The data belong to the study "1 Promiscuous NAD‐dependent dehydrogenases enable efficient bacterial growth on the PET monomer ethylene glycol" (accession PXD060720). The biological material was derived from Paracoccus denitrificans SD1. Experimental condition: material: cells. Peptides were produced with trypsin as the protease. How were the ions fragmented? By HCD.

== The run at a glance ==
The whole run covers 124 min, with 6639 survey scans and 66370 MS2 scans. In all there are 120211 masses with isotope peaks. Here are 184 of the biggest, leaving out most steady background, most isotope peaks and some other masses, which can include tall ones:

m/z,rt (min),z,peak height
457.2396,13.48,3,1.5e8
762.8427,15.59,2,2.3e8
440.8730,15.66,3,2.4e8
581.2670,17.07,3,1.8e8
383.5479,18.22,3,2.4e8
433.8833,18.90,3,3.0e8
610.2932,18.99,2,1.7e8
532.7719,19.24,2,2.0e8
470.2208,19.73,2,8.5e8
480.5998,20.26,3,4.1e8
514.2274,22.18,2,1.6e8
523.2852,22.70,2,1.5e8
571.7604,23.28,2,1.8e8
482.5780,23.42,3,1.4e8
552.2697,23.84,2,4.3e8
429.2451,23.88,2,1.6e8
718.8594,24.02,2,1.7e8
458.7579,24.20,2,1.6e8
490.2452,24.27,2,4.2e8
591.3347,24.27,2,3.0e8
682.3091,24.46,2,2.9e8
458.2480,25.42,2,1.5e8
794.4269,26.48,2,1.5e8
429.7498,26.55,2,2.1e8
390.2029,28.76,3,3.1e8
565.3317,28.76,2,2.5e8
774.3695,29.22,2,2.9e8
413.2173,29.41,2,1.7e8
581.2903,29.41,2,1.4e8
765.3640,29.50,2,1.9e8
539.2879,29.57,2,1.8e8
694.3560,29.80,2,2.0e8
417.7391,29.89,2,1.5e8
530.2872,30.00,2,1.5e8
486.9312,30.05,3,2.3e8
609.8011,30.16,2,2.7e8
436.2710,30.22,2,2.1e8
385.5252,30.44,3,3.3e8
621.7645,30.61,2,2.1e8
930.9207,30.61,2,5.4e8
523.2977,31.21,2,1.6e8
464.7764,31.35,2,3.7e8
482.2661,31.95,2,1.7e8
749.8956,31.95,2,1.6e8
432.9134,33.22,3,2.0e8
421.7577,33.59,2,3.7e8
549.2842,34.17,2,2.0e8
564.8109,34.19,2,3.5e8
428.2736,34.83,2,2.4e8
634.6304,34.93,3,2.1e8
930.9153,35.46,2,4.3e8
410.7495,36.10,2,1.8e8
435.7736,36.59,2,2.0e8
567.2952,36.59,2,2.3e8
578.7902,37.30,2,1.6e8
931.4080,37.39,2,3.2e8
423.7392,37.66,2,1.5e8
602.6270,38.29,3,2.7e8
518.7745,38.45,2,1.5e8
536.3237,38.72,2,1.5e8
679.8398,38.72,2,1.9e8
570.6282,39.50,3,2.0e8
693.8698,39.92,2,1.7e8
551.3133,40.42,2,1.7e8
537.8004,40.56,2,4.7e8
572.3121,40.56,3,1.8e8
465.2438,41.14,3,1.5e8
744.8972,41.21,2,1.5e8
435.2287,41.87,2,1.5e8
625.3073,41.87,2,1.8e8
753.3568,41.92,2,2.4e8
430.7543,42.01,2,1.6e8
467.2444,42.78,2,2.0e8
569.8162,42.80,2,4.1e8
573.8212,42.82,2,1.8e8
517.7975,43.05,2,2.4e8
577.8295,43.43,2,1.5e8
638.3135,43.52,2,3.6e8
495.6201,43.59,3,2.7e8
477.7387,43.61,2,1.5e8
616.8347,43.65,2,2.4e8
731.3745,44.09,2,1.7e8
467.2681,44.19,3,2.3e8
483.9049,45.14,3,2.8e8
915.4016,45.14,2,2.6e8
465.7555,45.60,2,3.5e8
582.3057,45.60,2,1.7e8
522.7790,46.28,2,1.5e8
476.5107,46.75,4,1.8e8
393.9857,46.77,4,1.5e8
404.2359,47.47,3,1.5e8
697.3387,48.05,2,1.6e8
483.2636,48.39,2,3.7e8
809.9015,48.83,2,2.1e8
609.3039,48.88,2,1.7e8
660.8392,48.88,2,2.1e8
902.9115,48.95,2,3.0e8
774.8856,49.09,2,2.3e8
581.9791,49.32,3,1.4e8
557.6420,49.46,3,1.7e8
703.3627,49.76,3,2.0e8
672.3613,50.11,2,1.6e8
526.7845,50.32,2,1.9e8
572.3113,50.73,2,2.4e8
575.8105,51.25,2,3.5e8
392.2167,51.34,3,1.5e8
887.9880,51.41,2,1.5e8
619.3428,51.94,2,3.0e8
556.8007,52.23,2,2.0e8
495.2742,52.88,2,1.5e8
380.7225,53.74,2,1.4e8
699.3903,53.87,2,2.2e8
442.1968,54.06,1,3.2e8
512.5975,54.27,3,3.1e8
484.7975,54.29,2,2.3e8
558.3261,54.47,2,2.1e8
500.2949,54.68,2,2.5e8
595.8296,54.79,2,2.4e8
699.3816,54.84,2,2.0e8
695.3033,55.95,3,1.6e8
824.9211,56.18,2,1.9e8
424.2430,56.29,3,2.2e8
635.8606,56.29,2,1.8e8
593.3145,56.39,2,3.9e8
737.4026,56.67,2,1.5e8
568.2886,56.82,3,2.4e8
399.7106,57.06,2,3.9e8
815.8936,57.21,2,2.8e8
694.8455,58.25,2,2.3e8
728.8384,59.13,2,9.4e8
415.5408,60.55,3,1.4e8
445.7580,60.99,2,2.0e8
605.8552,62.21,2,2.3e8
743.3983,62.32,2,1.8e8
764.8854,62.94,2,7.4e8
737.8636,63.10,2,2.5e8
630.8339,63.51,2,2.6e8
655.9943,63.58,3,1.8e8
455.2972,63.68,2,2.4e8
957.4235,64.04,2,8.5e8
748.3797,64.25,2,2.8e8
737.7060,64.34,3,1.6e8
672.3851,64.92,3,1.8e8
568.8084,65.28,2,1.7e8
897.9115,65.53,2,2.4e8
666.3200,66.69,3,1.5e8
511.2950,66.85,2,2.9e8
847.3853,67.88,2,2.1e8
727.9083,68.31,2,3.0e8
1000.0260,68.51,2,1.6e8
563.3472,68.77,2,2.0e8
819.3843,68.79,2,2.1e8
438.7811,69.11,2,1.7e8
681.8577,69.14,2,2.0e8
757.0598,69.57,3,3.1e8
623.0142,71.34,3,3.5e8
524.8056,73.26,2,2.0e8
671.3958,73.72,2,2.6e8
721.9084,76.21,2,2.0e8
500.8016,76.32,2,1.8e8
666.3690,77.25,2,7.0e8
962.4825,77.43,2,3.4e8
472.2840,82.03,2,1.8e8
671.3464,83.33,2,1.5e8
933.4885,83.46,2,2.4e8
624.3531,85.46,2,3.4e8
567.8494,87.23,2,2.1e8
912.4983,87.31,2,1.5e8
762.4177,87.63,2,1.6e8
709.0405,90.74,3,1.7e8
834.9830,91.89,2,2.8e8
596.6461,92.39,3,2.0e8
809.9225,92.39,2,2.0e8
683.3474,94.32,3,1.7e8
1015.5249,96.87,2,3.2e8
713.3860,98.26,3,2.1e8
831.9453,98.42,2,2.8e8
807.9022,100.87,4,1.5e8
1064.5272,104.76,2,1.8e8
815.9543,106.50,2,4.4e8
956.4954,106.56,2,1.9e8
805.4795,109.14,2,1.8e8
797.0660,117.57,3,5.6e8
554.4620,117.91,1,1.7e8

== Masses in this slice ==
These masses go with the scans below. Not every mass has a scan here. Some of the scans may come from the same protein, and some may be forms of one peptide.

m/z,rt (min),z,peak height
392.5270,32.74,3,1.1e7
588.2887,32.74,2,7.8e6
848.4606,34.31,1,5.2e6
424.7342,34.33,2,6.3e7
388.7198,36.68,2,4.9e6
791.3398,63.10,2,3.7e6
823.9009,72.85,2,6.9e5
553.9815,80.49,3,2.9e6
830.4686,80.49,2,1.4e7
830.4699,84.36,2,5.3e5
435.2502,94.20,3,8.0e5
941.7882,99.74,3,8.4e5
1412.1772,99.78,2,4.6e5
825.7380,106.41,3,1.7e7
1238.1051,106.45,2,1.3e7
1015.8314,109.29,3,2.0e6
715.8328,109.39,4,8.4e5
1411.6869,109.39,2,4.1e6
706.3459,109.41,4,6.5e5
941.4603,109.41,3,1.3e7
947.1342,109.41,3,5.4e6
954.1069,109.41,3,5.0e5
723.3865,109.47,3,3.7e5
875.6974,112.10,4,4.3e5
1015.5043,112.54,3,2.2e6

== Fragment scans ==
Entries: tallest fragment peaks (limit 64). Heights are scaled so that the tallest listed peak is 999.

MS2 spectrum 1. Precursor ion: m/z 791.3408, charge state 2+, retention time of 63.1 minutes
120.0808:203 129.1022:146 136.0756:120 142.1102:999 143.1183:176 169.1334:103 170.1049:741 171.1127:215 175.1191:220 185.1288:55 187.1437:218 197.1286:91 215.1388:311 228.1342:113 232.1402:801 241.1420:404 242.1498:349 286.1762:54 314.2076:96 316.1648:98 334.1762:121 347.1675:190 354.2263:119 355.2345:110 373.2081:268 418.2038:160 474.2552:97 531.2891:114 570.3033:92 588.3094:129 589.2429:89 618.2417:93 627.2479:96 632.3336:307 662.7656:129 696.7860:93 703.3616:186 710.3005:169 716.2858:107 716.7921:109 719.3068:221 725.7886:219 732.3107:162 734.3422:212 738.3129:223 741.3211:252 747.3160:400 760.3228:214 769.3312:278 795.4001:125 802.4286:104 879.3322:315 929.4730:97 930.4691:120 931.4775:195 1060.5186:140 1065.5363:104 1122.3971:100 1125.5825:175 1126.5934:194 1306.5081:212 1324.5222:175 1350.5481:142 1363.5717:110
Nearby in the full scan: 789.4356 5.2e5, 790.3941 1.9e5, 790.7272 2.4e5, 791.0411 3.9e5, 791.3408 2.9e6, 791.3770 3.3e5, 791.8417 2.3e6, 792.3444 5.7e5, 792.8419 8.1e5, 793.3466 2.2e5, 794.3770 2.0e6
Matched peaks: nothing assigned
Leading candidate: no peptide assigned

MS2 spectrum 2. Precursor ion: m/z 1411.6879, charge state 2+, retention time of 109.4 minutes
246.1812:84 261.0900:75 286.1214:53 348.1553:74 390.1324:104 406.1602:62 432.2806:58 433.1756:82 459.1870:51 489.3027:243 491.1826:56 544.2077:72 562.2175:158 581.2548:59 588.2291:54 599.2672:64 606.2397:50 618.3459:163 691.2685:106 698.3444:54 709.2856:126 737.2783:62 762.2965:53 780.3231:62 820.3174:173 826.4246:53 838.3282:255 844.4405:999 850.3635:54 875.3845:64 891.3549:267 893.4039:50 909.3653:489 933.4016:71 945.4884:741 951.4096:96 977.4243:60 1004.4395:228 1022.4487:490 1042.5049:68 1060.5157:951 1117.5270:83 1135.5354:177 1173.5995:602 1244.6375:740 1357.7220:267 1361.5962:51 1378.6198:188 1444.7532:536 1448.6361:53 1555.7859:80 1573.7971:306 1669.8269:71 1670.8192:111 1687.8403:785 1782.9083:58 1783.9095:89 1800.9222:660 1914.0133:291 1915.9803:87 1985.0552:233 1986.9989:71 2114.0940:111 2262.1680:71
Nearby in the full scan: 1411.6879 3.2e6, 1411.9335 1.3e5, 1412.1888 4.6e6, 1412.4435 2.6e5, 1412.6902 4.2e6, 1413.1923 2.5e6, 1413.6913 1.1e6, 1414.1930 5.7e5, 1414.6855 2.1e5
Matched peaks:
246.1812: y2
432.2806: y4
489.3027: y5
618.3459: y6
844.4405: y8
945.4884: y9
1060.5157: y10
1173.5995: y11
1244.6375: y12
1357.7220: y13
1444.7532: y14
1573.7971: y15
1687.8403: y16
1800.9222: y17
1914.0133: y18
1985.0552: y19
2114.0940: y20
433.1756: b4
562.2175: b5
709.2856: b6
838.3282: b7
909.3653: b8
1022.4487: b9
1135.5354: b10
1378.6198: b12
826.4246: y8-H2O
1042.5049: y10-H2O
1555.7859: y15-H2O
1669.8269: y16-H2O
1670.8192: y16-NH3
1782.9083: y17-H2O
1783.9095: y17-NH3
286.1214: b3-H2O
544.2077: b5-H2O
820.3174: b7-H2O
891.3549: b8-H2O
1004.4395: b9-H2O
1117.5270: b10-H2O
1361.5962: b12-NH3
1448.6361: b13-NH3
261.0900: internal-ME
348.1553: internal-FEA
390.1324: internal-MEE
406.1602: internal-EEF
491.1826: internal-TMEE
599.2672: internal-PEEGSV
Leading candidate: ATMEEFEALLNESLAIDTPEEGSVVK
Reliability: 0.99

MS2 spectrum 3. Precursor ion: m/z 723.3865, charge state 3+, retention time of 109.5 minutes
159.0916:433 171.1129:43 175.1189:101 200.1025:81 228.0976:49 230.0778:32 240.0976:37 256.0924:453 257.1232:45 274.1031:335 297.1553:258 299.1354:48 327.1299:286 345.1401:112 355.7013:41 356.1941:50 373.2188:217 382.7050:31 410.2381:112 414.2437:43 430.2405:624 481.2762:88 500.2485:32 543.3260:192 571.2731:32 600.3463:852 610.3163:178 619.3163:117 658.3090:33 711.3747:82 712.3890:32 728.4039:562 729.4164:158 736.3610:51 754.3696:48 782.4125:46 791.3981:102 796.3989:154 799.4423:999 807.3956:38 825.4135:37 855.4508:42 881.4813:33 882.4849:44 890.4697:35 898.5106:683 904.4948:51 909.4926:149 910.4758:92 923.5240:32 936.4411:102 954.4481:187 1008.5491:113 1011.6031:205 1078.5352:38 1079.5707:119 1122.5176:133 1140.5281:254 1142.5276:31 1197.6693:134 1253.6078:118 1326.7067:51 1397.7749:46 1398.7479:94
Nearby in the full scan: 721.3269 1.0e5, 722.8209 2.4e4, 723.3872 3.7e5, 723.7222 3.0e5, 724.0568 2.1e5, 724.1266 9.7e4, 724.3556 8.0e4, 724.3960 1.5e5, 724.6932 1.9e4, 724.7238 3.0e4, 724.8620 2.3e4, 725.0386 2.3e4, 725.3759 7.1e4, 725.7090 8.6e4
Matched peaks: nothing assigned
Leading candidate: not identified

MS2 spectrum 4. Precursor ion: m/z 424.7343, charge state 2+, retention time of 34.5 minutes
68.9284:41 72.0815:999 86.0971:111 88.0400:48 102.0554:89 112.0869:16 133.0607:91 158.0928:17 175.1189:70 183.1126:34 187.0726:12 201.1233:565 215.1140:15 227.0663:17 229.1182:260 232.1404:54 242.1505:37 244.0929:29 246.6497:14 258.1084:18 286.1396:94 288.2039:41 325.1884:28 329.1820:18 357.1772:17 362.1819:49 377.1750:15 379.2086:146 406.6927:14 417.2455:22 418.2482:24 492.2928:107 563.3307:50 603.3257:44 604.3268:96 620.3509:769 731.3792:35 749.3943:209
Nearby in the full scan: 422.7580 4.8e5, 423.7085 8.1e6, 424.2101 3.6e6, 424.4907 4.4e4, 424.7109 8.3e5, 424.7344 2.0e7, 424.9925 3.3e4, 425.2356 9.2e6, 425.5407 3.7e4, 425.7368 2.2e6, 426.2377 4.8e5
Matched peaks:
175.1189: y1
232.1404: y2
379.2086: y3
492.2928: y4
246.6497: y4^2+
563.3307: y5
620.3509: y6
749.3943: y7
229.1182: b2
286.1396: b3
357.1772: b4
158.0928: y1-NH3
215.1140: y2-NH3
362.1819: y3-NH3
603.3257: y6-NH3
731.3792: y7-H2O
201.1233: a2
329.1820: a4
187.0726: internal-EG
242.1505: internal-GAI
258.1084: internal-EGA
72.0815: imm. V
86.0971: imm. L/I
102.0554: imm. E
112.0869: imm. R-NH3
Leading candidate: VEGAIFGR
Reliability: 0.99

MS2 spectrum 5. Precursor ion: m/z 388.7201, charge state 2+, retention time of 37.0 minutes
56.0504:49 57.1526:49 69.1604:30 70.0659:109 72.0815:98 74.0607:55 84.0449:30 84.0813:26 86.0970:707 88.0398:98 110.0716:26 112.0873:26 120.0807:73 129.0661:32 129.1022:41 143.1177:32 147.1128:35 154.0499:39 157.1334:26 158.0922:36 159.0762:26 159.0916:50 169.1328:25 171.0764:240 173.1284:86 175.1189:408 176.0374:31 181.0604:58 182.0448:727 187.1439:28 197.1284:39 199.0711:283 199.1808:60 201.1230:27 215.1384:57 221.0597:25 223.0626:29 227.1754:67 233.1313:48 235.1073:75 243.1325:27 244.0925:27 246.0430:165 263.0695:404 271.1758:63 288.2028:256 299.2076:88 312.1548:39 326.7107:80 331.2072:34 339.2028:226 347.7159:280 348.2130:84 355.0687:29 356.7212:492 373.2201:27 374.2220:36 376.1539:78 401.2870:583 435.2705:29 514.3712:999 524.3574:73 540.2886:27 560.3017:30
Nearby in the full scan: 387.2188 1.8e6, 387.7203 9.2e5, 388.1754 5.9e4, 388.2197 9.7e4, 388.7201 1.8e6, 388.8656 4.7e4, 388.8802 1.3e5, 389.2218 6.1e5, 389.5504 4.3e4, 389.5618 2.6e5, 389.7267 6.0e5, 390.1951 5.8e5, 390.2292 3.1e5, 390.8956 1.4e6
Matched peaks: nothing assigned
Leading candidate: no peptide assigned

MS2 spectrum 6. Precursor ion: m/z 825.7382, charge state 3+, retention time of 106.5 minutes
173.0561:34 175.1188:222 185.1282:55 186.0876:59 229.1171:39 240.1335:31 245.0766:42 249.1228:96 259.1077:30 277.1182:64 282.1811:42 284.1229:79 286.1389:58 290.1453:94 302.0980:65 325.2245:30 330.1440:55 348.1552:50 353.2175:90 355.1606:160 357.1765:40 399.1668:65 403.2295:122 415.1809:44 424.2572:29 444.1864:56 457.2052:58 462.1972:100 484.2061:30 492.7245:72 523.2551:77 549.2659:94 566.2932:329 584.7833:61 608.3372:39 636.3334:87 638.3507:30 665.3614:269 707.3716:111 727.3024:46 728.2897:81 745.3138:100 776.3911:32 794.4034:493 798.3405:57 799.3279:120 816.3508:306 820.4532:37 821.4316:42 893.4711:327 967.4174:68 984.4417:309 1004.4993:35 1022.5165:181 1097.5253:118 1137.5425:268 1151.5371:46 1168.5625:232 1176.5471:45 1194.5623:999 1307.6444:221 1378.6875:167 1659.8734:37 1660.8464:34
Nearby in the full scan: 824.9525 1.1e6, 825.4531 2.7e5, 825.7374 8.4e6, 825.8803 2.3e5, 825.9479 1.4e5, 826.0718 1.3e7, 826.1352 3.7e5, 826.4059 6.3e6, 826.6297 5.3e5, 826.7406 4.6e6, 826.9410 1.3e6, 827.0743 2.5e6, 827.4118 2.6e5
Matched peaks:
175.1188: y1
290.1453: y2
403.2295: y3
566.2932: y4
665.3614: y5
794.4034: y6
893.4711: y7
1022.5165: y8
1137.5425: y9
1194.5623: y10
1307.6444: y11
1378.6875: y12
277.1182: b2
348.1552: b3
462.1972: b4
745.3138: b7
816.3508: b8
984.4417: b10
1097.5253: b11
1168.5625: b12
549.2659: y4-NH3
776.3911: y6-H2O
1004.4993: y8-H2O
1176.5471: y10-H2O
821.4316: y15-H2O^2+
259.1077: b2-H2O
330.1440: b3-H2O
444.1864: b4-H2O
727.3024: b7-H2O
728.2897: b7-NH3
798.3405: b8-H2O
799.3279: b8-NH3
967.4174: b10-NH3
1151.5371: b12-NH3
249.1228: a2
173.0561: internal-GD
185.1282: internal-AI
186.0876: internal-AN
229.1171: internal-EV
240.1335: internal-APA
245.0766: internal-DE
282.1811: internal-PAI
284.1229: internal-PGE
286.1389: internal-IGD
302.0980: internal-GDE
353.2175: internal-APAI
355.1606: internal-PGEA
357.1765: internal-AIGD
415.1809: internal-IGDE
Leading candidate: EFANPGEAPAIAIGDEVEVYLDR
Reliability: 0.99

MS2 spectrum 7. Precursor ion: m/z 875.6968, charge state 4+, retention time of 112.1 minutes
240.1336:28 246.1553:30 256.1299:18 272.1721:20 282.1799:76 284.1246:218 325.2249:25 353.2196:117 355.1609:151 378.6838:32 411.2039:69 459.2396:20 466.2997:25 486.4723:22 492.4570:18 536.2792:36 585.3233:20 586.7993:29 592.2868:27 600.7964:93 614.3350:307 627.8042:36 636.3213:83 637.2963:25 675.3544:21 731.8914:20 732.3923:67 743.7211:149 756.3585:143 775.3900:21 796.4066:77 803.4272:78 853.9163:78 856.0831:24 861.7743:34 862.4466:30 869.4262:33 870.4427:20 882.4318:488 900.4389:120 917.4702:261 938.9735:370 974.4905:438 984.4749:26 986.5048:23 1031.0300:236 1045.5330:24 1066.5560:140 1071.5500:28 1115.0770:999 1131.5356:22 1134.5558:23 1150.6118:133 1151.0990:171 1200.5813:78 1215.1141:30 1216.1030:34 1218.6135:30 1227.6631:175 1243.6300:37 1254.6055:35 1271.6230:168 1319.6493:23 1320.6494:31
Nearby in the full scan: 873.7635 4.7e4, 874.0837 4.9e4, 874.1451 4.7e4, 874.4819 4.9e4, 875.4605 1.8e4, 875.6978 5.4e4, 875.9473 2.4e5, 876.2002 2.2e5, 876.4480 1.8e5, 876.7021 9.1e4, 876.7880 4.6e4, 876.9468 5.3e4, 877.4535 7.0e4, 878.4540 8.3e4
Matched peaks:
246.1553: y2
731.8914: y12^2+
796.4066: y13^2+
853.9163: y14^2+
882.4318: y15^2+
938.9735: y16^2+
974.4905: y17^2+
1031.0300: y18^2+
1066.5560: y19^2+
1115.0770: y20^2+
743.7211: y20^3+
1150.6118: y21^2+
1215.1141: y22^2+
1243.6300: y23^2+
861.7743: y24^3+
585.3233: b5
732.3923: b6
803.4272: b7
917.4702: b8
459.2396: b8^2+
1071.5500: b10
536.2792: b10^2+
1200.5813: b11
600.7964: b11^2+
1271.6230: b12
636.3213: b12^2+
900.4389: b8-NH3
592.2868: b11-NH3^2+
1254.6055: b12-NH3
627.8042: b12-NH3^2+
240.1336: internal-APA
282.1799: internal-PAI
284.1246: internal-PGE
353.2196: internal-APAI
355.1609: internal-PGEA
466.2997: internal-PAIAI
Leading candidate: VDLKEFANPGEAPAIAIGDEVEVYLDRVENAR
Reliability: 0.99

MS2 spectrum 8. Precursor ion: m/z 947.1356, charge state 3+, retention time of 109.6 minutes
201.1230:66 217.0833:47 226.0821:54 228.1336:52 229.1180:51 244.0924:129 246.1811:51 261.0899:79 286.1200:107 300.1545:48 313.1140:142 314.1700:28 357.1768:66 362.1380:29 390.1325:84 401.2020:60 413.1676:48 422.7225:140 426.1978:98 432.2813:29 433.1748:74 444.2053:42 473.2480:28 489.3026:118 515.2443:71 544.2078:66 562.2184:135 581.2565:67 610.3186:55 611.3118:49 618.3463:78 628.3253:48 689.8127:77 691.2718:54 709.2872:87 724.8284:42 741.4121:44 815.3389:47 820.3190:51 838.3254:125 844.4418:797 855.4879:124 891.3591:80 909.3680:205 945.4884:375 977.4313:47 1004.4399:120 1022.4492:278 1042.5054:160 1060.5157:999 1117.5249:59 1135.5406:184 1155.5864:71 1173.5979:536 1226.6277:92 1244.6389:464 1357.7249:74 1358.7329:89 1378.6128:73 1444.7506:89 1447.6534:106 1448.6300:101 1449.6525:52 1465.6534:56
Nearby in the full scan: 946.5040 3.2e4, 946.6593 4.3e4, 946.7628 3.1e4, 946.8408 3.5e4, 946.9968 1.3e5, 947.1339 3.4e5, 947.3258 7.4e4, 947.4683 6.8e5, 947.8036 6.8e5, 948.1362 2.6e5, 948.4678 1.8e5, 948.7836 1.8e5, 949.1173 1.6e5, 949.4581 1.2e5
Matched peaks:
246.1811: y2
432.2813: y4
489.3026: y5
618.3463: y6
433.1748: b4
562.2184: b5
709.2872: b6
838.3254: b7
909.3680: b8
1022.4492: b9
1135.5406: b10
1378.6128: b12
1465.6534: b13
286.1200: b3-H2O
544.2078: b5-H2O
691.2718: b6-H2O
820.3190: b7-H2O
891.3591: b8-H2O
1004.4399: b9-H2O
1117.5249: b10-H2O
1447.6534: b13-H2O
1448.6300: b13-NH3
300.1545: internal-AID
314.1700: internal-EAL
357.1768: internal-LNE
362.1380: internal-TME
390.1325: internal-MEE
401.2020: internal-ESLA
444.2053: internal-LNES
Leading candidate: ATMEEFEALLNESLAIDTP[+15.9949]EEGSVVK via the M+1 peak
Reliability: 0.80
Not ruled out: ATM[+15.9949]EEFEALLNESLAIDTPEEGSVVK via the M+1 peak, 0.05
The fragments leave the site open.

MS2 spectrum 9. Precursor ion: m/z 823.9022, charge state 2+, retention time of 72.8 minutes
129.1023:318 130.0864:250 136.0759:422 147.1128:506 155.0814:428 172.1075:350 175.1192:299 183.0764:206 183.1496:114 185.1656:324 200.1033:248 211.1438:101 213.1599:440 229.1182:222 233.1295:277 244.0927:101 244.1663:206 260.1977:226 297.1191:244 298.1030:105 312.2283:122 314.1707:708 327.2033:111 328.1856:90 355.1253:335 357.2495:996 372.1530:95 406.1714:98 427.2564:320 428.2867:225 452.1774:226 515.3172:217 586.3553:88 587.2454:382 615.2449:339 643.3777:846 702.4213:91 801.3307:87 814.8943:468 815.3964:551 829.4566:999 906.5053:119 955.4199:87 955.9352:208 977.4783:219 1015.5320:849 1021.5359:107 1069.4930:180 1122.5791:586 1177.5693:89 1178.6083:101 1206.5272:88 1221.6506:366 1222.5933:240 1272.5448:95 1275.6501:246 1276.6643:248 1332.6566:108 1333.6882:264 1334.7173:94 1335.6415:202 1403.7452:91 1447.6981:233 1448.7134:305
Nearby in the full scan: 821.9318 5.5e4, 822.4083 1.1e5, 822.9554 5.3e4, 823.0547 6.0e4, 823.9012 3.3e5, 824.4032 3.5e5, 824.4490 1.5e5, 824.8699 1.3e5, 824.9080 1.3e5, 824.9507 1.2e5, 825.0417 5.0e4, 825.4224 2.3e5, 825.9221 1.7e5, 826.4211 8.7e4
Matched peaks:
147.1128: y1
260.1977: y2
357.2495: y3
428.2867: y4
515.3172: y5
586.3553: y6
643.3777: y7
829.4566: y8
1015.5320: y9
1178.6083: y10
1275.6501: y11
1447.6981: y13
200.1033: b2
372.1530: b4
129.1023: y1-H2O
130.0864: y1-NH3
183.0764: b2-NH3
297.1191: b3-H2O
298.1030: b3-NH3
355.1253: b4-NH3
452.1774: b5-NH3
615.2449: b6-NH3
1272.5448: b12-H2O
172.1075: a2
814.8943: p-H2O^2+
155.0814: internal-GP
183.1496: internal-PL-CO
211.1438: internal-PL
244.0927: internal-ADG
136.0759: imm. Y
815.3964: p-H2O^2+ M+1
1276.6643: y11 M+1
1448.7134: y13 M+1
Leading candidate: QADGPYWWGASAPLK
Reliability: 0.99

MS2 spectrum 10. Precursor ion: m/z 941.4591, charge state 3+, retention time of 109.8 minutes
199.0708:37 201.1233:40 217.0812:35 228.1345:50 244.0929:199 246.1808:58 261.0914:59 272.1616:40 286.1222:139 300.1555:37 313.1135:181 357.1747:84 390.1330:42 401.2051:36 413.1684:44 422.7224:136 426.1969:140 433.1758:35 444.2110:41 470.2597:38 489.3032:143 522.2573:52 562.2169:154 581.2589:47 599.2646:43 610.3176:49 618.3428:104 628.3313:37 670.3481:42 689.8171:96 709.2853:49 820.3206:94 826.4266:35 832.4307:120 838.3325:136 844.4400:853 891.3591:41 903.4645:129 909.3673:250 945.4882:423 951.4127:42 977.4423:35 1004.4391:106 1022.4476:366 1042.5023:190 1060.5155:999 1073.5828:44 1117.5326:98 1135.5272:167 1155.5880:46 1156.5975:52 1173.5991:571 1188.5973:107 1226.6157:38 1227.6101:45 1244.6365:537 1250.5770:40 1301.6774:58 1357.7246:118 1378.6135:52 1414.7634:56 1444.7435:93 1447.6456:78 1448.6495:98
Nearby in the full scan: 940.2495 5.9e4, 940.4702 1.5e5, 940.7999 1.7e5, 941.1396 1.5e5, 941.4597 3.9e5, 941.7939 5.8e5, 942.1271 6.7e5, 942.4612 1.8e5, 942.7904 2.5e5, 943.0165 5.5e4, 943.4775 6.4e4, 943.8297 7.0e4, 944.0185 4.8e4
Same neutral mass as scan 2, in a different charge state and at about the same time. The peaks in common include that scan's y6, y8, y9, y10, y11, y12, y13 and y14.
Matched peaks:
246.1808: y2
489.3032: y5
618.3428: y6
844.4400: y8
422.7224: y8^2+
945.4882: y9
1060.5155: y10
1173.5991: y11
1244.6365: y12
1357.7246: y13
1444.7435: y14
433.1758: b4
562.2169: b5
709.2853: b6
838.3325: b7
909.3673: b8
1022.4476: b9
1135.5272: b10
1378.6135: b12
826.4266: y8-H2O
1042.5023: y10-H2O
1155.5880: y11-H2O
1226.6157: y12-H2O
1227.6101: y12-NH3
286.1222: b3-H2O
820.3206: b7-H2O
891.3591: b8-H2O
1004.4391: b9-H2O
1447.6456: b13-H2O
199.0708: internal-ES-H2O
201.1233: internal-SL
217.0812: internal-ES
228.1345: internal-LN
244.0929: internal-NE
261.0914: internal-ME
272.1616: internal-SLA
300.1555: internal-AID
357.1747: internal-LNE
390.1330: internal-MEE
401.2051: internal-ESLA
413.1684: internal-PEEG
444.2110: internal-LNES
470.2597: internal-LLNE
599.2646: internal-PEEGSV
1156.5975: y11-H2O M+1
1448.6495: b13-H2O M+1
Leading candidate: ATMEEFEALLNESLAIDTPEEGSVVK
Reliability: 0.99

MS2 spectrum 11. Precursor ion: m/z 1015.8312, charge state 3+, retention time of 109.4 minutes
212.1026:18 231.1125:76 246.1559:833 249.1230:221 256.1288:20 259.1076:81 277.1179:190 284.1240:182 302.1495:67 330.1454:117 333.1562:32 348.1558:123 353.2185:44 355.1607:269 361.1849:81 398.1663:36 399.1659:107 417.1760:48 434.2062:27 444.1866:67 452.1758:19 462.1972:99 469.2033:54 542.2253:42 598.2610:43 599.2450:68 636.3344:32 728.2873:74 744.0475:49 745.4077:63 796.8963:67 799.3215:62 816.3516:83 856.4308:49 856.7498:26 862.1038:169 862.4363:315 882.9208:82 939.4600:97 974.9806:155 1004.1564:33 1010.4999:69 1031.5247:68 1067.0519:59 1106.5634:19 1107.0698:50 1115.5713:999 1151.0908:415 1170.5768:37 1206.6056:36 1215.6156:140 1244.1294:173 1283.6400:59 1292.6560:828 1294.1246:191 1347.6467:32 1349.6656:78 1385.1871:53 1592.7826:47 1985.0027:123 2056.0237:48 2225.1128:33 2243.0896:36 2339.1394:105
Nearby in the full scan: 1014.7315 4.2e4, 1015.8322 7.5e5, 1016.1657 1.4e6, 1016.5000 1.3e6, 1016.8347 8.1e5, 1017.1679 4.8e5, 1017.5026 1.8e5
Compared with scan 6, the neutral mass is about 570.28 Da heavier. The peaks in common include that scan's b2, b3, b4 and b8. Moved by the same mass: that scan's y8 to 1592.7826 (y13 here).
Matched peaks:
246.1559: y2
361.1849: y3
1592.7826: y13
796.8963: y13^2+
882.9208: y15^2+
939.4600: y16^2+
974.9806: y17^2+
1031.5247: y18^2+
1067.0519: y19^2+
1115.5713: y20^2+
1151.0908: y21^2+
1215.6156: y22^2+
1244.1294: y23^2+
1292.6560: y24^2+
1349.6656: y25^2+
1385.1871: y26^2+
277.1179: b2
348.1558: b3
462.1972: b4
816.3516: b8
1347.6467: y11-NH3
1106.5634: y20-H2O^2+
1107.0698: y20-NH3^2+
1206.6056: y22-H2O^2+
1283.6400: y24-H2O^2+
259.1076: b2-H2O
330.1454: b3-H2O
444.1866: b4-H2O
542.2253: b5-NH3
598.2610: b6-H2O
599.2450: b6-NH3
728.2873: b7-NH3
799.3215: b8-NH3
249.1230: a2
434.2062: a4
212.1026: internal-NP
284.1240: internal-PGE
333.1562: internal-FAN
353.2185: internal-APAI
355.1607: internal-PGEA
398.1663: internal-NPGE
Leading candidate: EFANPGEAPAIAIGDEVEVYLDRVEN[+0.9840]AR
Reliability: 0.99

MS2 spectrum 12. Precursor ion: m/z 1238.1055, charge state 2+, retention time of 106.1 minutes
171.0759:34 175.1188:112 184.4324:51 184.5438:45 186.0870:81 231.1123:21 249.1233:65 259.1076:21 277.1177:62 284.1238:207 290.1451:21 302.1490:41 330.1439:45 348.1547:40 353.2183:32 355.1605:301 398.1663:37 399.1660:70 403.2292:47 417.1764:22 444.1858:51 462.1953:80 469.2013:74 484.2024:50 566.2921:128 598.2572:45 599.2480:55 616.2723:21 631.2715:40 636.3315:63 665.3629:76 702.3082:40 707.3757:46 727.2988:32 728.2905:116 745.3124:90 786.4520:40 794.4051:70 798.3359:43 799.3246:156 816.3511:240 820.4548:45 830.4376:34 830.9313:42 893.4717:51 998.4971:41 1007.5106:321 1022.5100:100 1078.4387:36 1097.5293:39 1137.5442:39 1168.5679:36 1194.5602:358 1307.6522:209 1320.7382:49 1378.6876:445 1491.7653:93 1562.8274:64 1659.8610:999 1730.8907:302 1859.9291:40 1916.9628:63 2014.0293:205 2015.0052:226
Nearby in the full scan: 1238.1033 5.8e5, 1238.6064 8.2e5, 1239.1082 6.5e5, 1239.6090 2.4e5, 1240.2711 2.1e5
The same neutral mass as scan 6, at another charge and at about the same time. Shared peaks include scan 6's y5, y6, y7, y8, y9, y10, y11 and y12.
Matched peaks:
175.1188: y1
290.1451: y2
403.2292: y3
566.2921: y4
665.3629: y5
794.4051: y6
893.4717: y7
1022.5100: y8
1137.5442: y9
1194.5602: y10
1307.6522: y11
1378.6876: y12
1491.7653: y13
1659.8610: y15
830.4376: y15^2+
1730.8907: y16
1859.9291: y17
1916.9628: y18
2014.0293: y19
1007.5106: y19^2+
277.1177: b2
348.1547: b3
462.1953: b4
616.2723: b6
745.3124: b7
816.3511: b8
1097.5293: b11
1168.5679: b12
998.4971: y19-H2O^2+
259.1076: b2-H2O
330.1439: b3-H2O
444.1858: b4-H2O
598.2572: b6-H2O
599.2480: b6-NH3
727.2988: b7-H2O
728.2905: b7-NH3
798.3359: b8-H2O
799.3246: b8-NH3
249.1233: a2
186.0870: internal-AN
284.1238: internal-PGE
353.2183: internal-APAI
355.1605: internal-PGEA
398.1663: internal-NPGE
Leading candidate: EFANPGEAPAIAIGDEVEVYLDR
Reliability: 0.99

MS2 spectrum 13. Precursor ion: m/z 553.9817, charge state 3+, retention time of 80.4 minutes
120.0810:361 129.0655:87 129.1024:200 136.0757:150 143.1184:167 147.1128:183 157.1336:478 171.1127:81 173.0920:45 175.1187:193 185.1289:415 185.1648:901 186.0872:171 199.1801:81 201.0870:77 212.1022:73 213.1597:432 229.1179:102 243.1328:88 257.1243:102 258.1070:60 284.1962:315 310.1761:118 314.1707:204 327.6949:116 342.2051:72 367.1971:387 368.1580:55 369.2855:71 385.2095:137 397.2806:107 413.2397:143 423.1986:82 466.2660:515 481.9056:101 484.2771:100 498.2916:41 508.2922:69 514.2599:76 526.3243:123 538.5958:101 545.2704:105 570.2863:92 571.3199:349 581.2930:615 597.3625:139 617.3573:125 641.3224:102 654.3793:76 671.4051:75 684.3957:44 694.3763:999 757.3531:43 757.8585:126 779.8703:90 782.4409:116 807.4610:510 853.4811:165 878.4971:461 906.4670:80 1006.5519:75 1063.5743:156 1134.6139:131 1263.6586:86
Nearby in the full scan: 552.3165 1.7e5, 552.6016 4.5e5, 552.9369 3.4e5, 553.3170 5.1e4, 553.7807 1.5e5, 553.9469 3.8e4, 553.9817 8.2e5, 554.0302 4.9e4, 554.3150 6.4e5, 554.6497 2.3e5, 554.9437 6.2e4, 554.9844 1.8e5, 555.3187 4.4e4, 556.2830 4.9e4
Matched peaks:
147.1128: y1
310.1761: y2
367.1971: y3
466.2660: y4
581.2930: y5
694.3763: y6
807.4610: y7
878.4971: y8
1006.5519: y9
1063.5743: y10
1134.6139: y11
1263.6586: y12
213.1597: b2
284.1962: b3
397.2806: b4
526.3243: b5
597.3625: b6
654.3793: b7
782.4409: b8
853.4811: b9
129.1024: y1-H2O
185.1648: a2
369.2855: a4
129.0655: internal-AG
157.1336: internal-IA-CO
173.0920: internal-EA-CO
185.1289: internal-IA
186.0872: internal-GQ
201.0870: internal-EA
229.1179: internal-ID
243.1328: internal-IE
257.1243: internal-AGQ
258.1070: internal-EAG
314.1707: internal-AIE
342.2051: internal-IID
385.2095: internal-AIEA
413.2397: internal-AIID
136.0757: imm. Y
Leading candidate: VIAIEAGQAIIDVGYK
Reliability: 0.99

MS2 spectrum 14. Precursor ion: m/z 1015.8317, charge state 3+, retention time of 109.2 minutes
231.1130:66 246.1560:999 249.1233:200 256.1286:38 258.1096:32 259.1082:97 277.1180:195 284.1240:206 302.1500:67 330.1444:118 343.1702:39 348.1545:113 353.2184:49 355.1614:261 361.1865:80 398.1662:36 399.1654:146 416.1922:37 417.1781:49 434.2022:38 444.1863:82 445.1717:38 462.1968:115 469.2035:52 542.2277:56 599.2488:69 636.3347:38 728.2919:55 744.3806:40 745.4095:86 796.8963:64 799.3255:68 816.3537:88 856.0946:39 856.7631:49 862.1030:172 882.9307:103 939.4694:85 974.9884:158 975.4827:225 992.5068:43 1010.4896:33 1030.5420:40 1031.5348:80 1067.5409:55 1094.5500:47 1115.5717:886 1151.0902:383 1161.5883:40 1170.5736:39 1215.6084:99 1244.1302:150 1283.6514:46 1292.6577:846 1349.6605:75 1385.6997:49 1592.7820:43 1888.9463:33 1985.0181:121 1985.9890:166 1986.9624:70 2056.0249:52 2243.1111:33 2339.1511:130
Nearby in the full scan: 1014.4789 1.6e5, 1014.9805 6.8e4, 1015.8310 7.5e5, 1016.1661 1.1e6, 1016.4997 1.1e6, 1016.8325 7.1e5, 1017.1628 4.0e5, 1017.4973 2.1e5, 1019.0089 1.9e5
The same precursor as scan 11 and at about the same time. Shared peaks include that scan's y17^2+, y18^2+, y20^2+, y21^2+, y22^2+, y23^2+, y24^2+ and y25^2+.
Matched peaks:
246.1560: y2
361.1865: y3
745.4095: y6
1592.7820: y13
796.8963: y13^2+
882.9307: y15^2+
939.4694: y16^2+
974.9884: y17^2+
1031.5348: y18^2+
1115.5717: y20^2+
1151.0902: y21^2+
1215.6084: y22^2+
1244.1302: y23^2+
1292.6577: y24^2+
1349.6605: y25^2+
277.1180: b2
348.1545: b3
462.1968: b4
816.3537: b8
343.1702: y3-H2O
1283.6514: y24-H2O^2+
259.1082: b2-H2O
330.1444: b3-H2O
444.1863: b4-H2O
445.1717: b4-NH3
542.2277: b5-NH3
599.2488: b6-NH3
728.2919: b7-NH3
799.3255: b8-NH3
249.1233: a2
434.2022: a4
258.1096: internal-GEA
284.1240: internal-PGE
353.2184: internal-APAI
355.1614: internal-PGEA
398.1662: internal-NPGE
975.4827: y17^2+ M+1
Leading candidate: EFANPGEAPAIAIGDEVEVYLDRVEN[+0.9840]AR
Reliability: 0.99

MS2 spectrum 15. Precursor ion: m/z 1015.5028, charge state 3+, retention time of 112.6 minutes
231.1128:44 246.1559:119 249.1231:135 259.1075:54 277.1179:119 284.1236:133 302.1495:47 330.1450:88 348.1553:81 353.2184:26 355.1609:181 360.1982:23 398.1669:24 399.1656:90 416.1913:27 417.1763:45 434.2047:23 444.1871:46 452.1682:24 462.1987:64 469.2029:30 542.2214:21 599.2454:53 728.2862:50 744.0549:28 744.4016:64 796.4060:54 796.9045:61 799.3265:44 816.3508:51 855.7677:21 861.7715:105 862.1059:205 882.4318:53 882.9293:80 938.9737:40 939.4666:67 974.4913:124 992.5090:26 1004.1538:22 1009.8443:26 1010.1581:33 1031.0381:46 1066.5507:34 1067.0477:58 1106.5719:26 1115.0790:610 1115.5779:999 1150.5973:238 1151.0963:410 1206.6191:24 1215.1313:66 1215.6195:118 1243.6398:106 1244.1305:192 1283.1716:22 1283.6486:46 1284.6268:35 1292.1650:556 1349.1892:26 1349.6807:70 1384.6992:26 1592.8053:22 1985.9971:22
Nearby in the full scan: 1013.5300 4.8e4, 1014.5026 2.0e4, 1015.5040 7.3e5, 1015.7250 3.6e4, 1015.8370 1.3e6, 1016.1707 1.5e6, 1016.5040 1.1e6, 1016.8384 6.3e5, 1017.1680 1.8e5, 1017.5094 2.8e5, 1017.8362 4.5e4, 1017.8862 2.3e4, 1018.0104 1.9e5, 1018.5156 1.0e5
Relative to scan 11, this peptide measures about 0.99 Da lighter. The peaks in common include that scan's b2, b3, b4, b8 and y2. Moved by the same mass, divided by the ion's charge: scan 11's y3 to 360.1982, y13^2+ to 796.4060, y15^2+ to 882.4318, y16^2+ to 938.9737, y17^2+ to 974.4913.
Matched peaks:
246.1559: y2
360.1982: y3
796.4060: y13^2+
882.4318: y15^2+
938.9737: y16^2+
974.4913: y17^2+
1031.0381: y18^2+
1066.5507: y19^2+
1115.0790: y20^2+
1150.5973: y21^2+
1243.6398: y23^2+
1292.1650: y24^2+
1349.1892: y25^2+
1384.6992: y26^2+
277.1179: b2
348.1553: b3
462.1987: b4
816.3508: b8
1106.5719: y20-NH3^2+
1283.6486: y24-NH3^2+
259.1075: b2-H2O
330.1450: b3-H2O
444.1871: b4-H2O
542.2214: b5-NH3
599.2454: b6-NH3
728.2862: b7-NH3
799.3265: b8-NH3
249.1231: a2
434.2047: a4
284.1236: internal-PGE
353.2184: internal-APAI
355.1609: internal-PGEA
398.1669: internal-NPGE
796.9045: y13^2+ M+1
882.9293: y15^2+ M+1
1067.0477: y19^2+ M+1
1115.5779: y20^2+ M+1
1151.0963: y21^2+ M+1
1349.6807: y25^2+ M+1
Leading candidate: EFANPGEAPAIAIGDEVEVYLDRVENAR
Reliability: 0.99

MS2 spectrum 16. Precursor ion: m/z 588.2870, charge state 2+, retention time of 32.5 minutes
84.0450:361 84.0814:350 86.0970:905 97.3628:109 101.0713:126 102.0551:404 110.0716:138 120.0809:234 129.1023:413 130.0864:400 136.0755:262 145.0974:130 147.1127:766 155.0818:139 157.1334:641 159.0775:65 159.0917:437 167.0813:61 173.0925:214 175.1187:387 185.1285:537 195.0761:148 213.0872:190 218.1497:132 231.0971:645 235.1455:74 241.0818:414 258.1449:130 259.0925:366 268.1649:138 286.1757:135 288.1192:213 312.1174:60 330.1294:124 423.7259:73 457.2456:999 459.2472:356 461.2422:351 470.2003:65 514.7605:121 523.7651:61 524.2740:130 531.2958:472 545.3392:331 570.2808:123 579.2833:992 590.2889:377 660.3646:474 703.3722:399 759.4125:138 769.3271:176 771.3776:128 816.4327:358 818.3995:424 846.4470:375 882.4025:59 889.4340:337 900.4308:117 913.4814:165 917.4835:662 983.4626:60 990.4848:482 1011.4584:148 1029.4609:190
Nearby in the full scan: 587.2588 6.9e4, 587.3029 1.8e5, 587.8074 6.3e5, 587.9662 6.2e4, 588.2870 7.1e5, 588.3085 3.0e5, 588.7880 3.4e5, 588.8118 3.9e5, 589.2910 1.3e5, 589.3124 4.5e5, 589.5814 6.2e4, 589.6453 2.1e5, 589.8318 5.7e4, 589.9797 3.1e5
Matched peaks:
147.1127: y1
545.3392: y4
660.3646: y5
846.4470: y6
423.7259: y6^2+
917.4835: y7
459.2472: y7^2+
523.7651: y8^2+
259.0925: b2
330.1294: b3
900.4308: b7
1029.4609: b8
129.1023: y1-H2O
130.0864: y1-NH3
258.1449: y2-H2O
514.7605: y8-H2O^2+
241.0818: b2-H2O
312.1174: b3-H2O
769.3271: b6-H2O
882.4025: b7-H2O
1011.4584: b8-H2O
102.0551: a1
231.0971: a2
579.2833: p-H2O^2+
84.0450: imm. E-H2O
84.0814: imm. K-NH3
86.0970: imm. L/I
159.0917: imm. W
Leading candidate: EEAWDRLEK
Reliability: 0.99
Probable second peptide in the scan: ALTADLESGAAR (2+), giving y1 175.1187, b2 185.1285, b3 286.1757, y6 590.2889, y7 703.3722, y8 818.3995, y9 889.4340, y10 990.4848

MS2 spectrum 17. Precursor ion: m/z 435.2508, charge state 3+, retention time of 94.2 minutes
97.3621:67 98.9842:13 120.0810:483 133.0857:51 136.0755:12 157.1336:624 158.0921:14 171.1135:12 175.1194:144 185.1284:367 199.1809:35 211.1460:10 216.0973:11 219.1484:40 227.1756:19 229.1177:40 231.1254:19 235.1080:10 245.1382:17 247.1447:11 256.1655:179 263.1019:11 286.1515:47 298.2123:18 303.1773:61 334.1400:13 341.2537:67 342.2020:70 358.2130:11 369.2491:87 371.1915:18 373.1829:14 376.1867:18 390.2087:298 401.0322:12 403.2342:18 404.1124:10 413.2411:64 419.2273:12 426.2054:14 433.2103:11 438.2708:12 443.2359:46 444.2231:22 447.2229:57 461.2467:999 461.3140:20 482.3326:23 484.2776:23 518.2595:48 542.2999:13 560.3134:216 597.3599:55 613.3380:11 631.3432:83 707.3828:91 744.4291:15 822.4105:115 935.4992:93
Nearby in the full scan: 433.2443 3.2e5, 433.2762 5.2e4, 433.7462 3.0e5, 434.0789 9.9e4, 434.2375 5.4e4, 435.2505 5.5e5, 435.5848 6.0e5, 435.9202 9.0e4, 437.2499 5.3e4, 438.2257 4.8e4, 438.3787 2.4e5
Matched peaks: nothing assigned
Leading candidate: unassigned

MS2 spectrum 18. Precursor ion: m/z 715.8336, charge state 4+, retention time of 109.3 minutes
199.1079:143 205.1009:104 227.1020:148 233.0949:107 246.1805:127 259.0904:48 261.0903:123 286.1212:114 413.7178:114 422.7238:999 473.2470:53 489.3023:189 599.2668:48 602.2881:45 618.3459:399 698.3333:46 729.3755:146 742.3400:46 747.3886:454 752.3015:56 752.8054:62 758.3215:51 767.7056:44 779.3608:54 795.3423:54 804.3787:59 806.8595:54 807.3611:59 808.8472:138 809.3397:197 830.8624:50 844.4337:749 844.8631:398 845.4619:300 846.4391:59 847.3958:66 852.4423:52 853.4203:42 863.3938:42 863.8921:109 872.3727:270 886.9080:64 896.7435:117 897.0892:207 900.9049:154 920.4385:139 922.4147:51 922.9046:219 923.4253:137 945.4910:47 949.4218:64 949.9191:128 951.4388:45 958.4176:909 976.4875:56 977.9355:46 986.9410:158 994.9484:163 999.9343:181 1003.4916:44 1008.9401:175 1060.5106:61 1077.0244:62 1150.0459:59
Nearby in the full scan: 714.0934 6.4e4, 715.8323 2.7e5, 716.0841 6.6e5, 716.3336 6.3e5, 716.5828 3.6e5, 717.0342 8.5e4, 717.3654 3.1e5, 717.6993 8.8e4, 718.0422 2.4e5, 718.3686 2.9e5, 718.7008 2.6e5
Matched peaks:
246.1805: y2
489.3023: y5
618.3459: y6
747.3886: y7
844.4337: y8
422.7238: y8^2+
945.4910: y9
473.2470: y9^2+
1060.5106: y10
863.3938: y16^2+
976.4875: y18^2+
1150.0459: y21^2+
729.3755: y7-H2O
413.7178: y8-H2O^2+
1003.4916: y19-NH3^2+
286.1212: b3-H2O
599.2668: internal-PEEGSV
Leading candidate: ATMEEFEALLNESLAIDTPEEGSVVK plus a calcium ion in place of two protons (+37.947 Da), site not determined
Reliability: 0.40
Not ruled out: another sequence or form, 0.60

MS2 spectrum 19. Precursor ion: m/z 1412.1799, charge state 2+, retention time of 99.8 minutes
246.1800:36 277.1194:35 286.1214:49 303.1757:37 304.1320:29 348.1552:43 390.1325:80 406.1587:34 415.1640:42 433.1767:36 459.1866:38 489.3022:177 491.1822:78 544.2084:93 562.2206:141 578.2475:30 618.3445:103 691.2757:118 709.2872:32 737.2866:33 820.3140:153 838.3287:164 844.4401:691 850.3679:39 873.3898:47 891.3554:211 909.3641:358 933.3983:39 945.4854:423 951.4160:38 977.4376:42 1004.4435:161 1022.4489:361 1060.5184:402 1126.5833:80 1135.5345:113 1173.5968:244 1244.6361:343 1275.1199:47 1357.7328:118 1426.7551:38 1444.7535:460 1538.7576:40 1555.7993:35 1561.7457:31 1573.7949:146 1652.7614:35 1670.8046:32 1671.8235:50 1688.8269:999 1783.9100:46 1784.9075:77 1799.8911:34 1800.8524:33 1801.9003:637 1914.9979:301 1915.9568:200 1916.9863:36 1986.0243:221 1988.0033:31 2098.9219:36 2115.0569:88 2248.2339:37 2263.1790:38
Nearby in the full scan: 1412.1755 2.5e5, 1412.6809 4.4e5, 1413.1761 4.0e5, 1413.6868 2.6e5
Compared with scan 2, this peptide measures about 0.98 Da heavier. The peaks in common include that scan's y8, y9, y10, y11, y12, y13, y14 and y15. Moved by the same mass: scan 2's y16 to 1688.8269, y17 to 1801.9003, y18 to 1914.9979, y19 to 1986.0243, y20 to 2115.0569.
Matched peaks:
246.1800: y2
489.3022: y5
618.3445: y6
844.4401: y8
945.4854: y9
1060.5184: y10
1173.5968: y11
1244.6361: y12
1357.7328: y13
1444.7535: y14
1573.7949: y15
1688.8269: y16
1801.9003: y17
1914.9979: y18
1986.0243: y19
2115.0569: y20
304.1320: b3
433.1767: b4
562.2206: b5
709.2872: b6
838.3287: b7
909.3641: b8
1022.4489: b9
1135.5345: b10
1426.7551: y14-H2O
1670.8046: y16-H2O
1783.9100: y17-H2O
286.1214: b3-H2O
415.1640: b4-H2O
544.2084: b5-H2O
691.2757: b6-H2O
820.3140: b7-H2O
891.3554: b8-H2O
1004.4435: b9-H2O
277.1194: internal-EF
348.1552: internal-FEA
390.1325: internal-MEE
406.1587: internal-EEF
491.1822: internal-TMEE
1784.9075: y17-H2O M+1
Leading candidate: ATMEEFEALLN[+0.9840]ESLAIDTPEEGSVVK
Reliability: 0.99

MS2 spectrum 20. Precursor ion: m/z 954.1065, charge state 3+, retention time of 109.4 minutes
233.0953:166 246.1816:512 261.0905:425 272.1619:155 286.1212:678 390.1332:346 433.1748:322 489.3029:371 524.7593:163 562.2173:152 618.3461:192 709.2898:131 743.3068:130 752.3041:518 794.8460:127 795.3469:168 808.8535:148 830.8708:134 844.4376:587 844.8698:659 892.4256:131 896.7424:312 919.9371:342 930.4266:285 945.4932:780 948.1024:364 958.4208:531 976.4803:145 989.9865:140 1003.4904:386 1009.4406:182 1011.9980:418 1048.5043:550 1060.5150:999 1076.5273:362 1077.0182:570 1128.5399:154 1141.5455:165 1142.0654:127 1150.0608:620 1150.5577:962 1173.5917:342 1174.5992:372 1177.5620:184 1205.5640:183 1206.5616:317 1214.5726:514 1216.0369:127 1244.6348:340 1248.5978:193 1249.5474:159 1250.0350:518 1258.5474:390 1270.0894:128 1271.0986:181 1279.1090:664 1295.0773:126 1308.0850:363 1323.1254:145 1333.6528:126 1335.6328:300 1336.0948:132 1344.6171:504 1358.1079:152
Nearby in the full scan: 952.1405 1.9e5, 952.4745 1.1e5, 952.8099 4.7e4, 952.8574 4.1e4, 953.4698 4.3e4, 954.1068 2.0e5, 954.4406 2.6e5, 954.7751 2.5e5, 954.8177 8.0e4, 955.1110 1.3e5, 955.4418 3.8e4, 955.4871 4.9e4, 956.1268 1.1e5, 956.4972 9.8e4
Relative to scan 2, the neutral mass is about 37.94 Da heavier. Recurring here: that scan's y2, y5, y6, y8, y9, y10, y11 and y12.
Matched peaks:
246.1816: y2
489.3029: y5
618.3461: y6
844.4376: y8
945.4932: y9
1060.5150: y10
1173.5917: y11
1244.6348: y12
919.9371: y17^2+
976.4803: y18^2+
1011.9980: y19^2+
1076.5273: y20^2+
1150.0608: y21^2+
1214.5726: y22^2+
1344.6171: y24^2+
896.7424: y24^3+
930.4266: y25^3+
433.1748: b4
562.2173: b5
709.2898: b6
1003.4904: y19-NH3^2+
1141.5455: y21-NH3^2+
1205.5640: y22-H2O^2+
1270.0894: y23-H2O^2+
1336.0948: y24-NH3^2+
286.1212: b3-H2O
948.1024: p-H2O^3+
233.0953: internal-TM
261.0905: internal-ME
272.1619: internal-SLA
390.1332: internal-MEE
1150.5577: y21^2+ M+1
1174.5992: y11 M+1
Leading candidate: ATMEEFEALLNESLAIDTPEEGSVVK plus a calcium ion in place of two protons (+37.947 Da), site not determined
Reliability: 0.90

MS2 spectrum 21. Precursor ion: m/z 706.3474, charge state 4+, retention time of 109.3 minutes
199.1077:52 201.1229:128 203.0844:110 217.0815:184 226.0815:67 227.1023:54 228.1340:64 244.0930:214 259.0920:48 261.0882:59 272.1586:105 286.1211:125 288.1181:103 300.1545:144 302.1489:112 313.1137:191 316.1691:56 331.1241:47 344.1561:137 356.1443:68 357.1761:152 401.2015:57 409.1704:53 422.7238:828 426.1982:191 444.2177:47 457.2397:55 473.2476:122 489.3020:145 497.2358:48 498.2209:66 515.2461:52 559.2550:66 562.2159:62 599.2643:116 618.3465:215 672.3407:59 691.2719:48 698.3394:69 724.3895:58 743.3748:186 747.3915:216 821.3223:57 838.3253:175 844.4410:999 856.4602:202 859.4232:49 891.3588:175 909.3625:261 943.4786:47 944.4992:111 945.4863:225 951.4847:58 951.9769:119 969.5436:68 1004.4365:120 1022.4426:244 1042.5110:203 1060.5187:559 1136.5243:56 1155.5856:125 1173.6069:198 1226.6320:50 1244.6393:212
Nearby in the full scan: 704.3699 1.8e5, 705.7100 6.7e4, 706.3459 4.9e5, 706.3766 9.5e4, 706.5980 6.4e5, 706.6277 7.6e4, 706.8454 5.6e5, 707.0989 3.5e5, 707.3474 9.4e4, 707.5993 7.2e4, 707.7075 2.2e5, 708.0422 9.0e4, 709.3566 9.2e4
The same neutral mass as scan 2, at another charge and at about the same time. Shared peaks include scan 2's b9, y5, y6, y8, y9, y10, y11 and y12.
Matched peaks:
489.3020: y5
618.3465: y6
747.3915: y7
844.4410: y8
422.7238: y8^2+
945.4863: y9
473.2476: y9^2+
1060.5187: y10
1173.6069: y11
1244.6393: y12
562.2159: b5
838.3253: b7
909.3625: b8
1022.4426: b9
1042.5110: y10-H2O
1155.5856: y11-H2O
1226.6320: y12-H2O
286.1211: b3-H2O
691.2719: b6-H2O
891.3588: b8-H2O
1004.4365: b9-H2O
199.1077: internal-TP
201.1229: internal-SL
217.0815: internal-ES
226.0815: internal-NE-H2O
227.1023: internal-PE
228.1340: internal-LN
244.0930: internal-NE
259.0920: internal-EE
261.0882: internal-ME
272.1586: internal-SLA
300.1545: internal-AID
313.1137: internal-NES-H2O
331.1241: internal-NES
356.1443: internal-PEE
357.1761: internal-LNE
401.2015: internal-ESLA
599.2643: internal-PEEGSV
Leading candidate: ATMEEFEALLNESLAIDTPEEGSVVK
Reliability: 0.90

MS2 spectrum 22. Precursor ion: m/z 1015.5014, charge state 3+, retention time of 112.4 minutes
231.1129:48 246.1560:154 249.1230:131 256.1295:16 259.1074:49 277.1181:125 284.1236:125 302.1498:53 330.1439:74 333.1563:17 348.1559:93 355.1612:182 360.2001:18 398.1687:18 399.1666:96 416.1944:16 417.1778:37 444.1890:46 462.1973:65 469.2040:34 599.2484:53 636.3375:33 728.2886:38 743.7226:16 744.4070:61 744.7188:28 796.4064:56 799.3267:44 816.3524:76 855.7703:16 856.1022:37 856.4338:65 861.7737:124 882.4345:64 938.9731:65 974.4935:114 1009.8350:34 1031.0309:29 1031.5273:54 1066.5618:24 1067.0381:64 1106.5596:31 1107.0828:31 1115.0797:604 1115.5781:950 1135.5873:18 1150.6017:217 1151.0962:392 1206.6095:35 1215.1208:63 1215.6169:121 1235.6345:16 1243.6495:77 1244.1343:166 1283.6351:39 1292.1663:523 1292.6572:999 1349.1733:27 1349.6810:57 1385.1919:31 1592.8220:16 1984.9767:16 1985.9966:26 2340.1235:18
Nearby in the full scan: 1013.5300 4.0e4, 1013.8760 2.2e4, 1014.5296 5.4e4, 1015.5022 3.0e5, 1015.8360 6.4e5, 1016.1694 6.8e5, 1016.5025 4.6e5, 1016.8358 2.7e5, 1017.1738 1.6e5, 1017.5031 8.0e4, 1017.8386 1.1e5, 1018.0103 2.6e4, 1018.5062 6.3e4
Same precursor as scan 15 and at about the same time. The peaks in common include scan 15's y16^2+, y17^2+, y18^2+, y19^2+, y20^2+, y21^2+, y24^2+ and y25^2+.
Matched peaks:
246.1560: y2
360.2001: y3
744.4070: y6
1135.5873: y9
796.4064: y13^2+
882.4345: y15^2+
938.9731: y16^2+
974.4935: y17^2+
1031.0309: y18^2+
1066.5618: y19^2+
1115.0797: y20^2+
1150.6017: y21^2+
1215.1208: y22^2+
1292.1663: y24^2+
1349.1733: y25^2+
277.1181: b2
348.1559: b3
462.1973: b4
816.3524: b8
1106.5596: y20-NH3^2+
1206.6095: y22-NH3^2+
1283.6351: y24-NH3^2+
259.1074: b2-H2O
330.1439: b3-H2O
444.1890: b4-H2O
599.2484: b6-NH3
728.2886: b7-NH3
799.3267: b8-NH3
249.1230: a2
1009.8350: p-NH3^3+
284.1236: internal-PGE
333.1563: internal-FAN
355.1612: internal-PGEA
398.1687: internal-NPGE
1031.5273: y18^2+ M+1
1115.5781: y20^2+ M+1
1151.0962: y21^2+ M+1
1215.6169: y22^2+ M+1
1292.6572: y24^2+ M+1
1349.6810: y25^2+ M+1
Leading candidate: EFANPGEAPAIAIGDEVEVYLDRVENAR
Reliability: 0.99

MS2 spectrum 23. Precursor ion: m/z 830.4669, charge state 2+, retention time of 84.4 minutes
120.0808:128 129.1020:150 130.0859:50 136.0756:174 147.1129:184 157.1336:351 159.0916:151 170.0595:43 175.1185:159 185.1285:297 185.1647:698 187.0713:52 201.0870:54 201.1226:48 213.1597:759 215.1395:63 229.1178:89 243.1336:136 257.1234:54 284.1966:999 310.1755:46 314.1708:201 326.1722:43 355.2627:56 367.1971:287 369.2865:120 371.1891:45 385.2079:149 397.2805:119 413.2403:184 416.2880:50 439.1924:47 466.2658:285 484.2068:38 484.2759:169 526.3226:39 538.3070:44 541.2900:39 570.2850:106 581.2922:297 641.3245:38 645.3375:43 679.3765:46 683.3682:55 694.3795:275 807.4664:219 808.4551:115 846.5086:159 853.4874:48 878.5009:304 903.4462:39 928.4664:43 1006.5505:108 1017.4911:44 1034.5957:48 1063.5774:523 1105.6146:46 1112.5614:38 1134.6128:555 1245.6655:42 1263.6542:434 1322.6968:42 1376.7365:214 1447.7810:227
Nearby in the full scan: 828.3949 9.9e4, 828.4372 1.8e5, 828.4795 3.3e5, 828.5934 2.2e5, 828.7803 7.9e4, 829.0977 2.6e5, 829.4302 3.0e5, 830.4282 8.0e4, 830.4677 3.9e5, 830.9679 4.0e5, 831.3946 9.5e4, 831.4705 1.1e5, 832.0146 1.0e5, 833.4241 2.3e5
The same neutral mass as scan 13, at another charge, but 4 min later. Shared peaks include scan 13's y5, y6, y7, y8, y9, y10, y11 and y12.
Matched peaks:
147.1129: y1
310.1755: y2
367.1971: y3
466.2658: y4
581.2922: y5
694.3795: y6
807.4664: y7
878.5009: y8
1006.5505: y9
1063.5774: y10
1134.6128: y11
1263.6542: y12
1376.7365: y13
1447.7810: y14
213.1597: b2
284.1966: b3
397.2805: b4
526.3226: b5
129.1020: y1-H2O
130.0859: y1-NH3
185.1647: a2
369.2865: a4
157.1336: internal-IA-CO
185.1285: internal-IA
201.0870: internal-EA
201.1226: internal-ID-CO
215.1395: internal-IE-CO
229.1178: internal-ID
243.1336: internal-IE
257.1234: internal-AGQ
314.1708: internal-AIE
371.1891: internal-IEAG
385.2079: internal-AIEA
413.2403: internal-AIID
136.0756: imm. Y
Leading candidate: VIAIEAGQAIIDVGYK
Reliability: 0.99

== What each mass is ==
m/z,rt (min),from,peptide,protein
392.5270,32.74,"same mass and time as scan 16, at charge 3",EEAWDRLEK,30S ribosomal protein S1 (A1B8K8)
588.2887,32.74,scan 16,EEAWDRLEK,30S ribosomal protein S1 (A1B8K8)
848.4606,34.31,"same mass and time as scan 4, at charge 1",VEGAIFGR,30S ribosomal protein S1 (A1B8K8)
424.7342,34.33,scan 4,VEGAIFGR,30S ribosomal protein S1 (A1B8K8)
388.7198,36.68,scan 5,not assigned,-
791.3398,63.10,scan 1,not assigned,-
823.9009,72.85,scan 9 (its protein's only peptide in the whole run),QADGPYWWGASAPLK,NnrUfamily protein (A1AZI2) (rests on one peptide)
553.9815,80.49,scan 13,VIAIEAGQAIIDVGYK,30S ribosomal protein S1 (A1B8K8)
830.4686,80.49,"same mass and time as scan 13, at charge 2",VIAIEAGQAIIDVGYK,30S ribosomal protein S1 (A1B8K8)
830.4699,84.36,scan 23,VIAIEAGQAIIDVGYK,30S ribosomal protein S1 (A1B8K8)
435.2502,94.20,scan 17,not assigned,-
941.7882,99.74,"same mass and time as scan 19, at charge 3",ATMEEFEALLN[+0.9840]ESLAIDTPEEGSVVK,30S ribosomal protein S1 (A1B8K8)
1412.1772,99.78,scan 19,ATMEEFEALLN[+0.9840]ESLAIDTPEEGSVVK,30S ribosomal protein S1 (A1B8K8)
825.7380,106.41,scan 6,EFANPGEAPAIAIGDEVEVYLDR,30S ribosomal protein S1 (A1B8K8)
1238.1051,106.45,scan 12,EFANPGEAPAIAIGDEVEVYLDR,30S ribosomal protein S1 (A1B8K8)
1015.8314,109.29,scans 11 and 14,EFANPGEAPAIAIGDEVEVYLDRVEN[+0.9840]AR,30S ribosomal protein S1 (A1B8K8)
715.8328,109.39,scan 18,ATMEEFEALLNESLAIDTPEEGSVVK + a calcium ion in place of two protons (+37.947 Da) (site open) (only a guess),"30S ribosomal protein S1 (A1B8K8), if the peptide is right"
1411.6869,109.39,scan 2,ATMEEFEALLNESLAIDTPEEGSVVK,30S ribosomal protein S1 (A1B8K8)
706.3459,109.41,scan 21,ATMEEFEALLNESLAIDTPEEGSVVK,30S ribosomal protein S1 (A1B8K8)
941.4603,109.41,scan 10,ATMEEFEALLNESLAIDTPEEGSVVK,30S ribosomal protein S1 (A1B8K8)
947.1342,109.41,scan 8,ATMEEFEALLNESLAIDTP[+15.9949]EEGSVVK via the M+1 peak (site uncertain),30S ribosomal protein S1 (A1B8K8)
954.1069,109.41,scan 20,"ATMEEFEALLNESLAIDTPEEGSVVK, carrying a calcium ion in place of two protons (+37.947 Da) at an undetermined site",30S ribosomal protein S1 (A1B8K8)
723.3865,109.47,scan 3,not assigned,-
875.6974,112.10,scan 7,VDLKEFANPGEAPAIAIGDEVEVYLDRVENAR,30S ribosomal protein S1 (A1B8K8)
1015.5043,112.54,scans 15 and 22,EFANPGEAPAIAIGDEVEVYLDRVENAR,30S ribosomal protein S1 (A1B8K8)

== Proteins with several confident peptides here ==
- Scans 2, 4, 6, 7, 8, 10, 11, 12, 13, 14, 15, 16, 19, 20, 21, 22 and 23: 7 peptides of 30S ribosomal protein S1 (Pden_3786, A1B8K8). These scans cover residues 17-42, 45-60, 65-96, 109-117 and 125-132 of its 571 residues. Scan 18 may belong here too.